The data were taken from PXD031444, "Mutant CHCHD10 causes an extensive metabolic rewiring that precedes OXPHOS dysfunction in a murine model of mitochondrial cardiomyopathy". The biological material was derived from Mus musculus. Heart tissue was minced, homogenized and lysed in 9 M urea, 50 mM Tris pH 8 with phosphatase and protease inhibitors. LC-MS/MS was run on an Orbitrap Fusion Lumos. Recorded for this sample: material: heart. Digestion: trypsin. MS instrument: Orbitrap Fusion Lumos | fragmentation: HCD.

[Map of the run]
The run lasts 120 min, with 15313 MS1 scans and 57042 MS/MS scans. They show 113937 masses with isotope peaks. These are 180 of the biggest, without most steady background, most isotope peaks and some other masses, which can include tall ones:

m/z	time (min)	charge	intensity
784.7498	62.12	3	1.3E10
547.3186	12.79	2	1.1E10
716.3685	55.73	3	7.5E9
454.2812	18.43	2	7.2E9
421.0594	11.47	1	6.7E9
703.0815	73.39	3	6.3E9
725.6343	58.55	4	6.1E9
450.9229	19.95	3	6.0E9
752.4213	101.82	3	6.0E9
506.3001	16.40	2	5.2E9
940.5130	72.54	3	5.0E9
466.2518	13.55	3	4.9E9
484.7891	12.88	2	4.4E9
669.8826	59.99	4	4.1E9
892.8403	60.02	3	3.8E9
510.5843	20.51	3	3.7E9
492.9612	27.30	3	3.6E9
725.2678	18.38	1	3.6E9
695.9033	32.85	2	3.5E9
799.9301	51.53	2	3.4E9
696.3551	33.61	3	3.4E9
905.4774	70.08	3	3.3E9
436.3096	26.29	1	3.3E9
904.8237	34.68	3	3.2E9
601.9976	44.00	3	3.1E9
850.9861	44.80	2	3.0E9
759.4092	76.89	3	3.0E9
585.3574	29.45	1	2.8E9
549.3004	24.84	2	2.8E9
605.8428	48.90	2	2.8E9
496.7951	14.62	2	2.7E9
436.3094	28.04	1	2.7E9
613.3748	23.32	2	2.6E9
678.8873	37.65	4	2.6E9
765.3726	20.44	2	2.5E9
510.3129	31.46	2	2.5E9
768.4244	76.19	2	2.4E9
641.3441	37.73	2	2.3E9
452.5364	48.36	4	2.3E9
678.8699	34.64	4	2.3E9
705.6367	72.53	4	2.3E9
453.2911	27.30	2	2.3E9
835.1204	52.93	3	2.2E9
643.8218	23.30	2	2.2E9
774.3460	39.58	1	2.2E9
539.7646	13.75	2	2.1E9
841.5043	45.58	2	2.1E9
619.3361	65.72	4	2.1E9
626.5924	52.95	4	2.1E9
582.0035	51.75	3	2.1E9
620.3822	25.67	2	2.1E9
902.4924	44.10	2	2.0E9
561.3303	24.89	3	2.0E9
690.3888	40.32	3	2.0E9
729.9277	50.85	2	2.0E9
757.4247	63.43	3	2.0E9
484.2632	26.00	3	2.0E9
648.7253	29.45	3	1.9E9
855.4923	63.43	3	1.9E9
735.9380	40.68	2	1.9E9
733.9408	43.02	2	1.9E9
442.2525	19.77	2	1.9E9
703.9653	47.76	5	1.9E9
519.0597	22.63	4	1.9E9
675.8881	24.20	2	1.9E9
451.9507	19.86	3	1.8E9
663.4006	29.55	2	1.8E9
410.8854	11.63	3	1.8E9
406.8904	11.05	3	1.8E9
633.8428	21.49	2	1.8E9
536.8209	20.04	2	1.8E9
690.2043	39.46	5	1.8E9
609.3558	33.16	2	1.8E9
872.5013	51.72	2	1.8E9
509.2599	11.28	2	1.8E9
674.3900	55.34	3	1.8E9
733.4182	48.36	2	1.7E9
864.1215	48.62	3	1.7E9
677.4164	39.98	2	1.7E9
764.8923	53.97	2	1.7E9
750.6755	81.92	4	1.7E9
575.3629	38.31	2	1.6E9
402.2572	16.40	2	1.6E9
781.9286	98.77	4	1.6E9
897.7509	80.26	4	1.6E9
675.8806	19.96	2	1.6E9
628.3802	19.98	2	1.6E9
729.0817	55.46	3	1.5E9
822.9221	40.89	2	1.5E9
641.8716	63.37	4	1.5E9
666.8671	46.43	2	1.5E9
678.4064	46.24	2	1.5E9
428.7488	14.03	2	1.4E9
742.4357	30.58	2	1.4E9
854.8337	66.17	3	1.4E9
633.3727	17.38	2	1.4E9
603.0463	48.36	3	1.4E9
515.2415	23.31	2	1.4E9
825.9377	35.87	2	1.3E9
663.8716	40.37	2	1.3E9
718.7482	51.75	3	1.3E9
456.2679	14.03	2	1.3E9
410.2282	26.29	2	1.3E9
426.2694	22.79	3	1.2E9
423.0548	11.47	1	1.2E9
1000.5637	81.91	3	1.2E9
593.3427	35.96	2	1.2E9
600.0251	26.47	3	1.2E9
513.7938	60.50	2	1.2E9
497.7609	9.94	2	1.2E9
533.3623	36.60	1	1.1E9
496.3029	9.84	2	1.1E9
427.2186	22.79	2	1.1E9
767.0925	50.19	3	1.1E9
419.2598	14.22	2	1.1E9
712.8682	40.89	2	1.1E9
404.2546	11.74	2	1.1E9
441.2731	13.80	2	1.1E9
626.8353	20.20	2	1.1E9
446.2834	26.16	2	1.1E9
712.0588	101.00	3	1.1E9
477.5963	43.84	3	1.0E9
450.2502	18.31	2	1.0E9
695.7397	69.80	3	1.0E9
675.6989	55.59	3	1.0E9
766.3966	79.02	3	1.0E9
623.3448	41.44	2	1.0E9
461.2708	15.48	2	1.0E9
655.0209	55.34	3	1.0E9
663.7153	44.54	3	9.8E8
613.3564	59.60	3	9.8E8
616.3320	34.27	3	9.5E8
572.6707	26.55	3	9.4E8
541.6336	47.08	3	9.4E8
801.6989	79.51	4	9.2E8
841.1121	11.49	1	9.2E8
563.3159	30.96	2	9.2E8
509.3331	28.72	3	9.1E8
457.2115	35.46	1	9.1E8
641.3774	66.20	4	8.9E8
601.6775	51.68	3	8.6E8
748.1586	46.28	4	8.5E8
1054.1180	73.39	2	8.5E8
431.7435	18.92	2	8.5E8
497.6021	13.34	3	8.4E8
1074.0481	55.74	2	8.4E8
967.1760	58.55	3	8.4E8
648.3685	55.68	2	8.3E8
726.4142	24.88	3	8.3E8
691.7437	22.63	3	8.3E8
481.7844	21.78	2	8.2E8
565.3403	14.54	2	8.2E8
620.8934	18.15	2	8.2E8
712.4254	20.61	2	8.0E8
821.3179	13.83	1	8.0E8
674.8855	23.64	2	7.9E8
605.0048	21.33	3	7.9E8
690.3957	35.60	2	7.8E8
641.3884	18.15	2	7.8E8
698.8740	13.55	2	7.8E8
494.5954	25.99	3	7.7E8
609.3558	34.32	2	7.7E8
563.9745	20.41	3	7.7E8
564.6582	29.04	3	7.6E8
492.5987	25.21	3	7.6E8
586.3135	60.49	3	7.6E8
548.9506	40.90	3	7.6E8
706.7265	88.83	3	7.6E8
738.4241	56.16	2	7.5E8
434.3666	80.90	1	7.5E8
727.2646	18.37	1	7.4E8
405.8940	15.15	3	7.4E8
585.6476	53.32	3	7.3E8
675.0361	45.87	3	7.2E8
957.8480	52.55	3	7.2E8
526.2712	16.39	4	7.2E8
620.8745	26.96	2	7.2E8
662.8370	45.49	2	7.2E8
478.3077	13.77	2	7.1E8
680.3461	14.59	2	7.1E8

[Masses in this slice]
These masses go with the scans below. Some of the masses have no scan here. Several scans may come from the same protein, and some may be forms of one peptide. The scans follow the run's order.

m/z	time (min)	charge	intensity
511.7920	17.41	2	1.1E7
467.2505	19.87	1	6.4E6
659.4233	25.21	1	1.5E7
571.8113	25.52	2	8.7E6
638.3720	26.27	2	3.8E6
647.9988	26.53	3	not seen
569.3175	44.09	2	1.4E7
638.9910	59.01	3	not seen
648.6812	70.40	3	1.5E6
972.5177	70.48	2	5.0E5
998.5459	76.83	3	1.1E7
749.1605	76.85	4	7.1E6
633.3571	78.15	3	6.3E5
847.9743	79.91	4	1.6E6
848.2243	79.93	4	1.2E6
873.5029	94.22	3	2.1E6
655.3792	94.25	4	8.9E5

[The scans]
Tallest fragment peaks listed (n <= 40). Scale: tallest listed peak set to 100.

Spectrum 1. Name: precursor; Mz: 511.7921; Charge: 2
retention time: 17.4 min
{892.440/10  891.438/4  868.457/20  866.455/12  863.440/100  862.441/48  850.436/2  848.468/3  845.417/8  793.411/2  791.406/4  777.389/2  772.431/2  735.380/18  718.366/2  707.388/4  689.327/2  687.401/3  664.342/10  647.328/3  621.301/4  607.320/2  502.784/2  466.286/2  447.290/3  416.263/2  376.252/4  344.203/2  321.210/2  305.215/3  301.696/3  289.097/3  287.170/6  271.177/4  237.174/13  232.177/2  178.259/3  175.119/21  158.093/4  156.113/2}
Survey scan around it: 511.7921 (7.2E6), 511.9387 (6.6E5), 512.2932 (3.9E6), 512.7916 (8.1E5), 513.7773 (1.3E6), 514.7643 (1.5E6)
Assignment: [TMTpro]-AAC[Carbamidomethyl]GALR, probability 99%
Source protein: Plakophilin-2 (Pkp2, Q9CQ73)
Labelled peaks: y(1)-NH3+ 158.093 | y(1)+ 175.119 | y(2)-NH3+ 271.177 | internal AC[Carbamidomethyl]G 289.097 | intact tag 305.215 | b(1)+ 376.252 | y(4)+ 416.263 | b(2)+ 447.290 | precursor-H2O++ 502.784 | b(3)+ 607.320 | y(6)+ 647.328 | b(4)+ 664.342 | a(5)+ 707.388 | b(5)+ 735.380 | b(6)+ 848.468

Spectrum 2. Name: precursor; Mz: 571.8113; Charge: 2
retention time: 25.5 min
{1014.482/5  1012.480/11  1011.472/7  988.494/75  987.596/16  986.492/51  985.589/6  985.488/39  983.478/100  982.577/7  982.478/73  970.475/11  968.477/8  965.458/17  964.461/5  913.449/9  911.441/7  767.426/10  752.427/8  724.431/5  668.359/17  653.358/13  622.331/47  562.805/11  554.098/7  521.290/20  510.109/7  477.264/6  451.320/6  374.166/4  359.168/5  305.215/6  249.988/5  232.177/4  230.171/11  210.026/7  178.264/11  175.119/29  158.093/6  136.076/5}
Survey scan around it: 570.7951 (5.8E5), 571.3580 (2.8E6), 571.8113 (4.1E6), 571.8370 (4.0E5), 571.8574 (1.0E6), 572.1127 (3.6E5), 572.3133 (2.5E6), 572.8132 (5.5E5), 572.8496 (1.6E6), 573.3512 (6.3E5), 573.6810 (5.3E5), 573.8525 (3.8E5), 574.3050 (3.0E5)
Assignment: [TMTpro]-TDFVNSR, probability 95%
Source protein: Plakophilin-2 (Pkp2, Q9CQ73)
Labelled peaks: y(1)-NH3+ 158.093 | y(1)+ 175.119 | intact tag 305.215 | y(3)-NH3+ 359.168 | b(2)+ 521.290 | precursor-H2O++ 562.805 | y(5)+ 622.331 | b(3)+ 668.359 | b(4)+ 767.426

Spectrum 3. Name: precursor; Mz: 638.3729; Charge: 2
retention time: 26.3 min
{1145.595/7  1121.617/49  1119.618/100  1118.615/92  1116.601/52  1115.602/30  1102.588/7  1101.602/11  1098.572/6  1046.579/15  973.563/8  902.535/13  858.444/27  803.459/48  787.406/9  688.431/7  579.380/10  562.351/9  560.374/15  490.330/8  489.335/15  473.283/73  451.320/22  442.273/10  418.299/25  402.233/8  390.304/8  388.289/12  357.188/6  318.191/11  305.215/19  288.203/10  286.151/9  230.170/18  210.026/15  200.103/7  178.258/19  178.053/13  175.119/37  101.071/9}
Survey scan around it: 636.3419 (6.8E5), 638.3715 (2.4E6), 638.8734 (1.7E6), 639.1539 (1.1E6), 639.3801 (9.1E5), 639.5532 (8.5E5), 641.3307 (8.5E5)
Assignment: [TMTpro]-LAAQDVAQR, probability 99%
Source protein: Small ribosomal subunit protein uS11 (Rps14, P62264)
Labelled peaks: immonium Q 101.071 | y(1)+ 175.119 | y(2)-NH3+ 286.151 | intact tag 305.215 | y(3)-NH3+ 357.188 | a(1)+ 390.304 | b(1)+ 418.299 | y(4)+ 473.283 | b(2)+ 489.335 | b(3)+ 560.374 | b(4)+ 688.431 | y(7)+ 787.406 | b(5)+ 803.459 | y(8)+ 858.444 | b(6)+ 902.535 | b(7)+ 973.563

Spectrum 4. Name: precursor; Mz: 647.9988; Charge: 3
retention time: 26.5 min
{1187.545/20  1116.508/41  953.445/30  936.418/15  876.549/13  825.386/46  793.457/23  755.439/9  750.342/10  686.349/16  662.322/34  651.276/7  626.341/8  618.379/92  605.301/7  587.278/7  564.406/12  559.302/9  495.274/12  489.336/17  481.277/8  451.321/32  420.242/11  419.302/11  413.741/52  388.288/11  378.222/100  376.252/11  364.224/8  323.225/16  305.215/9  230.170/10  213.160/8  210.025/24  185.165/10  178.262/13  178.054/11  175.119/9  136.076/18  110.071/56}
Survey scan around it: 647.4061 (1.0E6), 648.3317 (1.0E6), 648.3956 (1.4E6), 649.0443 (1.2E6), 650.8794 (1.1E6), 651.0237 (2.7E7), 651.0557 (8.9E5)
Assignment: [TMTpro]-AIEHAYQYGGTANSR, probability 99%
Source protein: Laminin subunit alpha-4 (Lama4, P97927)
Labelled peaks: immonium H 110.071 | immonium Y 136.076 | y(1)+ 175.119 | intact tag 305.215 | b(1)+ 376.252 | b(4)++ 378.222 | b(5)++ 413.741 | b(2)+ 489.336 | b(6)++ 495.274 | b(7)++ 559.302 | y(6)+ 605.301 | b(3)+ 618.379 | y(7)+ 662.322 | b(4)+ 755.439 | y(8)+ 825.386 | y(9)-NH3+ 936.418 | y(9)+ 953.445 | y(10)+ 1116.508 | y(11)+ 1187.545

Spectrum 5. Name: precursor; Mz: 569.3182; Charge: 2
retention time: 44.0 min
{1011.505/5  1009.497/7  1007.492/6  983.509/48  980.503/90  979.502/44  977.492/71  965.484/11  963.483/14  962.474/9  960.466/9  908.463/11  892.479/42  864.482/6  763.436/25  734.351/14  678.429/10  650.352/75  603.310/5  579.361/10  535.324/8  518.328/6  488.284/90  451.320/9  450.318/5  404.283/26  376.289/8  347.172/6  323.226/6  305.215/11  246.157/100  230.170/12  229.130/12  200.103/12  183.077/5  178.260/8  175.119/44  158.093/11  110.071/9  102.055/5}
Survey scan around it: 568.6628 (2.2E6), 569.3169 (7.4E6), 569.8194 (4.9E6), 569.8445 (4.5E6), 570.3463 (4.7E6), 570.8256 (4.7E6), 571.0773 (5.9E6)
Assignment: [TMTpro]-VMDLEAR, probability 99%
Source protein: NHL repeat-containing protein 2 (Nhlrc2, Q8BZW8)
Labelled peaks: immonium E 102.055 | y(1)-NH3+ 158.093 | y(1)+ 175.119 | y(2)-NH3+ 229.130 | y(2)+ 246.157 | intact tag 305.215 | a(1)+ 376.289 | b(1)+ 404.283 | y(4)+ 488.284 | b(2)+ 535.324 | y(5)+ 603.310 | b(3)+ 650.352 | y(6)+ 734.351 | b(4)+ 763.436 | a(5)+ 864.482 | b(5)+ 892.479

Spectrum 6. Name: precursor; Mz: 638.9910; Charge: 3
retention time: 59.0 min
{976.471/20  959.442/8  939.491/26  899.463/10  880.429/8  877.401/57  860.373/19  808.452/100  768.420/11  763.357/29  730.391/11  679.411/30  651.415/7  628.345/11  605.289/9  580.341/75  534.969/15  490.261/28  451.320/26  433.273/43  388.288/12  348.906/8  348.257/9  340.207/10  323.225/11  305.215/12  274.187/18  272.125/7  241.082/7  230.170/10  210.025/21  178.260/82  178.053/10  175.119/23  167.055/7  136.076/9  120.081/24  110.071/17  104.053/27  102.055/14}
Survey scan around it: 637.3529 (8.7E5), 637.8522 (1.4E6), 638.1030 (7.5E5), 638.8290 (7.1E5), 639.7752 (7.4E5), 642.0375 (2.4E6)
Assignment: [TMTpro]-QFVEMVNGTDSEVR, probability 99%
Source protein: Ran-binding protein 10 (Ranbp10, Q6VN19)
Labelled peaks: immonium E 102.055 | immonium M 104.053 | immonium F 120.081 | y(1)+ 175.119 | y(2)+ 274.187 | intact tag 305.215 | b(1)+ 433.273 | y(4)+ 490.261 | b(2)+ 580.341 | y(5)+ 605.289 | a(3)+ 651.415 | b(3)+ 679.411 | y(7)+ 763.357 | b(4)+ 808.452 | y(8)-NH3+ 860.373 | y(8)+ 877.401 | b(5)+ 939.491 | y(9)-NH3+ 959.442 | y(9)+ 976.471

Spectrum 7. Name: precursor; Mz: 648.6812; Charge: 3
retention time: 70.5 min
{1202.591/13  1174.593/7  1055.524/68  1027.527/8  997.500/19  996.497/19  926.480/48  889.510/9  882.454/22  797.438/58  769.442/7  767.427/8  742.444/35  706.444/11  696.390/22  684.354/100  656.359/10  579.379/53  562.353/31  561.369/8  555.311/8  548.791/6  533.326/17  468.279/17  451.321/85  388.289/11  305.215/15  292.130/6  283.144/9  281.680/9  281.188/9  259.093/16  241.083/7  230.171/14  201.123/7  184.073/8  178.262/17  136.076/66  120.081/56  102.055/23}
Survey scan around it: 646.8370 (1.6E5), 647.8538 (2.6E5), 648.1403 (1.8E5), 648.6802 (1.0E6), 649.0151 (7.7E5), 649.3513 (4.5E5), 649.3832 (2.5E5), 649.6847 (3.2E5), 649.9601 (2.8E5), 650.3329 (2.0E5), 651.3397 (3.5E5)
Assignment: [TMTpro]-YSEIEEFYQK[TMTpro], probability 99%
Source protein: HCLS1-binding protein 3 (Hs1bp3, Q3TC93)
Labelled peaks: immonium E 102.055 | immonium F 120.081 | immonium Y 136.076 | internal EE-H2O 241.083 | internal EE 259.093 | y(2)-NH3++ 281.680 | internal YQ 292.130 | intact tag 305.215 | y(1)+ 451.321 | b(1)+ 468.279 | b(2)+ 555.311 | y(2)-H2O+ 561.369 | y(2)-NH3+ 562.353 | y(2)+ 579.379 | a(3)+ 656.359 | b(3)+ 684.354 | y(3)+ 742.444 | a(4)+ 769.442 | b(4)+ 797.438 | y(4)+ 889.510 | b(5)+ 926.480 | a(6)+ 1027.527 | b(6)+ 1055.524 | a(7)+ 1174.593 | b(7)+ 1202.591

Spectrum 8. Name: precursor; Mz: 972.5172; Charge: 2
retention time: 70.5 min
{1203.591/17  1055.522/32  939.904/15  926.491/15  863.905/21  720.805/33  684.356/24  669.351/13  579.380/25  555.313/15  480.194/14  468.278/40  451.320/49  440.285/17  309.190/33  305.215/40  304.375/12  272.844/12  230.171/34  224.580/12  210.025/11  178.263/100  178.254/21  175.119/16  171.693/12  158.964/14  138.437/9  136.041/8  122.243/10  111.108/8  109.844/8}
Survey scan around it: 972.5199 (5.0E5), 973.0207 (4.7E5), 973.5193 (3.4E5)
The same neutral mass as scan 7, in a different charge state and at about the same time. Recurring here: that scan's b(1)+, b(2)+, b(3)+, b(5)+, b(6)+, y(1)+ and y(2)+.
Assignment: [TMTpro]-YSEIEEFYQK[TMTpro], probability 99%
Source protein: HCLS1-binding protein 3 (Hs1bp3, Q3TC93)
Labelled peaks: intact tag 305.215 | a(1)+ 440.285 | y(1)+ 451.320 | b(1)+ 468.278 | b(2)+ 555.313 | y(2)+ 579.380 | b(3)+ 684.356 | b(5)+ 926.491 | b(6)+ 1055.522

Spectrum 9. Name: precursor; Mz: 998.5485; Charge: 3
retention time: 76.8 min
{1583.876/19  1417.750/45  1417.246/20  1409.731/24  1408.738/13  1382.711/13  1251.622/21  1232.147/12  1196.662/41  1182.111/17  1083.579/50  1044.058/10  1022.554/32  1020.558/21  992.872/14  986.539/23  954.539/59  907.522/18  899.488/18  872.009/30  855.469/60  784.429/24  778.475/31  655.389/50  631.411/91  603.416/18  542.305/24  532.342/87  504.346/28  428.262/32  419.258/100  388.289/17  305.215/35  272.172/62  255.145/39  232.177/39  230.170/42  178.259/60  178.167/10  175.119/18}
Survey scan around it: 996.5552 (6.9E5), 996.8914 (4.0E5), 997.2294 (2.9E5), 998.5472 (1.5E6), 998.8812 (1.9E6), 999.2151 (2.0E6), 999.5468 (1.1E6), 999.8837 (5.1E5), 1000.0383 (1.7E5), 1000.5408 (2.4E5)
Assignment: [TMTpro]-NLVFEDNDNK[TMTpro]LEVAELNGVPR, probability 99%
Source protein: Plakophilin-2 (Pkp2, Q9CQ73)
Labelled peaks: y(1)+ 175.119 | y(2)-NH3+ 255.145 | y(2)+ 272.172 | intact tag 305.215 | b(1)+ 419.258 | y(4)+ 428.262 | a(2)+ 504.346 | b(2)+ 532.342 | y(5)+ 542.305 | a(3)+ 603.416 | b(3)+ 631.411 | y(6)+ 655.389 | b(4)+ 778.475 | y(7)+ 784.429 | y(8)+ 855.469 | y(13)++ 872.009 | b(10)++ 899.488 | b(5)+ 907.522 | y(9)+ 954.539 | y(15)++ 986.539 | precursor-NH3+++ 992.872 | b(12)++ 1020.558 | b(6)+ 1022.554 | y(16)++ 1044.058 | y(10)+ 1083.579 | y(18)++ 1182.111 | y(11)+ 1196.662 | b(8)+ 1251.622

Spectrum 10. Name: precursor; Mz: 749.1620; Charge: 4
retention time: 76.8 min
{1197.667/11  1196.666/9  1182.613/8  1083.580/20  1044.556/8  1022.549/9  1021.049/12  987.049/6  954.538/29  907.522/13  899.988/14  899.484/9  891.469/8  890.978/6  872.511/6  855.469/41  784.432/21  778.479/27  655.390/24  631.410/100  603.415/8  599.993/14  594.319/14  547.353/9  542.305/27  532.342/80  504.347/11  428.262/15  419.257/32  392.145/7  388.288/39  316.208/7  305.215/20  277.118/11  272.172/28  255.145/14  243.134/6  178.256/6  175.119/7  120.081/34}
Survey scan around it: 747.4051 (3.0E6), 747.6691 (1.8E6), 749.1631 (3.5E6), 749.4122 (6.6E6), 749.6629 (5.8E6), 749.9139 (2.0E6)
The same neutral mass as scan 9, in a different charge state and at about the same time. The peaks in common include scan 9's y(4)+, y(5)+, y(6)+, y(7)+, y(8)+, y(9)+, y(10)+ and y(11)+.
Assignment: [TMTpro]-NLVFEDNDNK[TMTpro]LEVAELNGVPR, probability 99%
Source protein: Plakophilin-2 (Pkp2, Q9CQ73)
Labelled peaks: immonium F 120.081 | y(1)+ 175.119 | internal LE 243.134 | y(2)-NH3+ 255.145 | y(2)+ 272.172 | internal FE 277.118 | intact tag 305.215 | internal FED 392.145 | b(1)+ 419.257 | y(4)+ 428.262 | a(2)+ 504.347 | b(2)+ 532.342 | y(5)+ 542.305 | internal NK[TMTpro] 547.353 | a(3)+ 603.415 | b(3)+ 631.410 | y(6)+ 655.390 | b(4)+ 778.479 | y(7)+ 784.432 | y(8)+ 855.469 | b(10)-NH3++ 890.978 | b(10)++ 899.484 | b(10)++ isotope 899.988 | b(5)+ 907.522 | y(9)+ 954.538 | b(6)+ 1022.549 | y(10)+ 1083.580 | y(11)+ 1196.666 | y(11)+ isotope 1197.667

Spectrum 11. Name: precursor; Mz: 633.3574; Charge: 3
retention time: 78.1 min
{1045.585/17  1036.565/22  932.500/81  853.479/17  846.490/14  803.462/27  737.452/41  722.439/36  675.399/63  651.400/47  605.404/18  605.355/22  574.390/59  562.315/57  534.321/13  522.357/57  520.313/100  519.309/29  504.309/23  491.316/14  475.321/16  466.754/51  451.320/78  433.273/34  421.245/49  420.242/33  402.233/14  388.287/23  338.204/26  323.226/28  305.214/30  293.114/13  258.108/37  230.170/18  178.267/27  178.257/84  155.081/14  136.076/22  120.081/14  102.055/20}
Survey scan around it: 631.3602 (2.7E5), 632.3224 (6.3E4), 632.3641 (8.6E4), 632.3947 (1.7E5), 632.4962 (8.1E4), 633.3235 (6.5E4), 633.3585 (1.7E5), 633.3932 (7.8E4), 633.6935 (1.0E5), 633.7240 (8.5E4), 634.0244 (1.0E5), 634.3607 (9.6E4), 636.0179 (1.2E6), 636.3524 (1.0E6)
Assignment: [TMTpro]-QEIQELMAEAK[TMTpro], probability 99%
Source protein: BTB/POZ domain-containing adapter for CUL3-mediated RhoA degradation protein 2 (Tnfaip1, O70479)
Labelled peaks: immonium E 102.055 | intact tag 305.214 | b(1)+ 433.273 | y(1)+ 451.320 | y(2)+ 522.357 | a(2)+ 534.321 | b(2)+ 562.315 | y(3)+ 651.400 | b(3)+ 675.399 | y(4)+ 722.439 | b(4)+ 803.462 | y(5)+ 853.479 | b(5)+ 932.500 | b(6)+ 1045.585

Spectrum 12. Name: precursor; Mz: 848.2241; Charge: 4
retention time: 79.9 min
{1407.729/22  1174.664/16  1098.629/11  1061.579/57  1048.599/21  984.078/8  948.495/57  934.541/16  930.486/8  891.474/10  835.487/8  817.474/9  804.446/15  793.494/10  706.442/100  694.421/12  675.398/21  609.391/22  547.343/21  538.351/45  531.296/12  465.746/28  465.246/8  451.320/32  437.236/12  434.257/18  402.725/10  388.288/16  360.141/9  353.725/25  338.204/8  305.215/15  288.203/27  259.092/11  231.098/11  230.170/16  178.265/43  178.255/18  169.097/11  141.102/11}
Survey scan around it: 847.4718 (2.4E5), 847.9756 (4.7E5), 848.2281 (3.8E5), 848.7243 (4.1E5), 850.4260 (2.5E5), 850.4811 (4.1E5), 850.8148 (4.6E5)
Assignment: [TMTpro]-ELQESGLIFNK[TMTpro]VEVTEEEPASK[TMTpro] at M+1, probability 99%
Source protein: Surfeit locus protein 6 (Surf6, P70279)
Labelled peaks: internal PA-CO 141.102 | internal PA 169.097 | internal TE 231.098 | internal EE 259.092 | intact tag 305.215 | y(4)++ 353.725 | internal TEE 360.141 | b(1)+ 434.257 | y(1)+ 451.320 | y(2)+ 538.351 | b(2)+ 547.343 | y(3)+ 609.391 | b(3)+ 675.398 | internal FNK[TMTpro] 694.421 | y(4)+ 706.442 | internal FNK[TMTpro]V 793.494 | b(4)+ 804.446 | y(5)-H2O+ 817.474 | y(5)+ 835.487 | b(5)+ 891.474 | b(6)-H2O+ 930.486 | b(11)++ 934.541 | b(6)+ 948.495 | b(12)++ 984.078 | b(13)++ 1048.599 | b(7)+ 1061.579 | b(8)+ 1174.664

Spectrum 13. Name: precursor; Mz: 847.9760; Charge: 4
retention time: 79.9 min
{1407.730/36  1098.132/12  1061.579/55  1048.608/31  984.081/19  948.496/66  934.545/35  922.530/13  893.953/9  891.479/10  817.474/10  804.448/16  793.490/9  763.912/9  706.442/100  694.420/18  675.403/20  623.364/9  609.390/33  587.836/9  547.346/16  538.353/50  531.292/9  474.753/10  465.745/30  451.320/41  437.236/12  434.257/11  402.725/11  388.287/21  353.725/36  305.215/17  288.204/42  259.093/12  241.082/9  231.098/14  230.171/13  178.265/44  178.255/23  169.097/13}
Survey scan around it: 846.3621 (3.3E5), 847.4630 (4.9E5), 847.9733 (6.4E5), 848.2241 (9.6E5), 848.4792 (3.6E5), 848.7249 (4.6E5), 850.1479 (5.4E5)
Assignment: [TMTpro]-ELQESGLIFNK[TMTpro]VEVTEEEPASK[TMTpro], probability 99%
Source protein: Surfeit locus protein 6 (Surf6, P70279)
Labelled peaks: internal PA 169.097 | internal TE 231.098 | internal EE-H2O 241.082 | internal EE 259.093 | intact tag 305.215 | y(4)++ 353.725 | b(1)+ 434.257 | y(1)+ 451.320 | y(2)+ 538.353 | b(2)+ 547.346 | y(3)+ 609.390 | b(3)+ 675.403 | internal FNK[TMTpro] 694.420 | y(4)+ 706.442 | internal FNK[TMTpro]V 793.490 | b(4)+ 804.448 | y(5)-H2O+ 817.474 | b(5)+ 891.479 | b(11)++ 934.545 | b(6)+ 948.496 | b(12)++ 984.081 | b(13)++ 1048.608 | b(7)+ 1061.579 | b(14)++ 1098.132

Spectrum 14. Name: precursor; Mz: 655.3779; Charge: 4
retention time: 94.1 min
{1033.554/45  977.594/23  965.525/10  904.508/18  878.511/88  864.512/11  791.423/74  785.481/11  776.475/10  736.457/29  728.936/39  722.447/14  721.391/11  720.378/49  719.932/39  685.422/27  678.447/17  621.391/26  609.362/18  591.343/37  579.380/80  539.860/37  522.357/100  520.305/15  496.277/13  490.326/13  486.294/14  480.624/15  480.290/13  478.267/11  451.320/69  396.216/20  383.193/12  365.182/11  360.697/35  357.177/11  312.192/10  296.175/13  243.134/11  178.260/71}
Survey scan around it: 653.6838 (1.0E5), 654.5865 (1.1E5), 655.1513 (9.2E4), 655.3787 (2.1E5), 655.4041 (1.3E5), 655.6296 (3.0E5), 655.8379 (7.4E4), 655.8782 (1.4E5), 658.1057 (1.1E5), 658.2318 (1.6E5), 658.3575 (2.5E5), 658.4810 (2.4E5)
Assignment: [TMTpro]-NTAEALEPSPTLILQDVAK[TMTpro], probability 99%
Source protein: Tumor-associated glycoprotein E4 (Pvr, Q60977)
Labelled peaks: internal LE 243.134 | internal PTL 312.192 | internal LQD 357.177 | internal PSPT 383.193 | y(1)+ 451.320 | internal PSPTL 496.277 | b(2)+ 520.305 | y(2)+ 522.357 | b(3)+ 591.343 | internal PSPTLI 609.362 | b(4)+ 720.378 | y(4)+ 736.457 | b(5)+ 791.423 | y(5)+ 864.512 | b(6)+ 904.508 | y(6)+ 977.594 | b(7)+ 1033.554

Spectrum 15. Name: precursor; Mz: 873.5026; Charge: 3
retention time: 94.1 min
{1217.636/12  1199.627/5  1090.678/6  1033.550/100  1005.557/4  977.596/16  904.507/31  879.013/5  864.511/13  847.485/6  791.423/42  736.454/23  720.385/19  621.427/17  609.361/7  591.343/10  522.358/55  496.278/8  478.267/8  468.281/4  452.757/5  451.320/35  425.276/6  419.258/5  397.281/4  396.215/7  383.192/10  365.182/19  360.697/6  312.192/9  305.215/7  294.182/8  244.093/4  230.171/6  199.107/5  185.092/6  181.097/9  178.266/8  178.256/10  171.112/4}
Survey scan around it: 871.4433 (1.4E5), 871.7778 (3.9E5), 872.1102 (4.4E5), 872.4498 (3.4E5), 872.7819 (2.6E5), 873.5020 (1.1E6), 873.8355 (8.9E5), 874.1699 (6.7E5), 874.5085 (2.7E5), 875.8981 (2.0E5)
The same neutral mass as scan 14, at another charge and at about the same time. Shared peaks include that scan's b(5)+, b(6)+, b(7)+, y(1)+, y(2)+, y(4)+, y(5)+ and y(6)+.
Assignment: [TMTpro]-NTAEALEPSPTLILQDVAK[TMTpro], probability 99%
Source protein: Tumor-associated glycoprotein E4 (Pvr, Q60977)
Labelled peaks: internal VA 171.112 | internal PT-H2O 181.097 | internal PS 185.092 | internal PT 199.107 | internal QD 244.093 | internal PTL-H2O 294.182 | intact tag 305.215 | internal PTL 312.192 | internal PSPT 383.192 | b(1)+ 419.258 | internal PTLI 425.276 | y(1)+ 451.320 | internal PSPTL 496.278 | y(2)+ 522.358 | b(3)+ 591.343 | internal PSPTLI 609.361 | y(3)+ 621.427 | b(4)+ 720.385 | y(4)+ 736.454 | b(5)+ 791.423 | y(5)-NH3+ 847.485 | y(5)+ 864.511 | b(6)+ 904.507 | y(6)+ 977.596 | a(7)+ 1005.557 | b(7)+ 1033.550 | y(7)+ 1090.678 | b(9)-H2O+ 1199.627 | b(9)+ 1217.636

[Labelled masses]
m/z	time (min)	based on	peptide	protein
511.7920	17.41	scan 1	[TMTpro]-AAC[Carbamidomethyl]GALR	Pkp2
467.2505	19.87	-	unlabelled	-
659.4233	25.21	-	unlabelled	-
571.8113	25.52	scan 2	[TMTpro]-TDFVNSR	Pkp2
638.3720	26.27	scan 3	[TMTpro]-LAAQDVAQR	Rps14
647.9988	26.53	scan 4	[TMTpro]-AIEHAYQYGGTANSR	Lama4
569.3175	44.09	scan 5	[TMTpro]-VMDLEAR	Nhlrc2
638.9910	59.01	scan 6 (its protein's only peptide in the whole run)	[TMTpro]-QFVEMVNGTDSEVR	Ranbp10 (rests on one peptide)
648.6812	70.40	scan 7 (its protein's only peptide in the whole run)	[TMTpro]-YSEIEEFYQK[TMTpro]	Hs1bp3 (rests on one peptide)
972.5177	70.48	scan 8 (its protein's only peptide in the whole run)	[TMTpro]-YSEIEEFYQK[TMTpro]	Hs1bp3 (rests on one peptide)
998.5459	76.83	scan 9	[TMTpro]-NLVFEDNDNK[TMTpro]LEVAELNGVPR	Pkp2
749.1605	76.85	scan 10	[TMTpro]-NLVFEDNDNK[TMTpro]LEVAELNGVPR	Pkp2
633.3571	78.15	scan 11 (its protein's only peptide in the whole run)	[TMTpro]-QEIQELMAEAK[TMTpro]	Tnfaip1 (rests on one peptide)
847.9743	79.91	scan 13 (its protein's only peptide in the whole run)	[TMTpro]-ELQESGLIFNK[TMTpro]VEVTEEEPASK[TMTpro]	Surf6 (rests on one peptide)
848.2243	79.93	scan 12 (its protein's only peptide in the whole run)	[TMTpro]-ELQESGLIFNK[TMTpro]VEVTEEEPASK[TMTpro] at M+1	Surf6 (rests on one peptide)
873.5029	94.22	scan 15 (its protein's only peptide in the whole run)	[TMTpro]-NTAEALEPSPTLILQDVAK[TMTpro]	Pvr (rests on one peptide)
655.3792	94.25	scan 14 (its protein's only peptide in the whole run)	[TMTpro]-NTAEALEPSPTLILQDVAK[TMTpro]	Pvr (rests on one peptide)

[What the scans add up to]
- Scans 1, 2, 9 and 10: 3 peptides of Plakophilin-2 (Pkp2, Q9CQ73). These scans cover residues 372-399 and 779-785 of its 795 residues.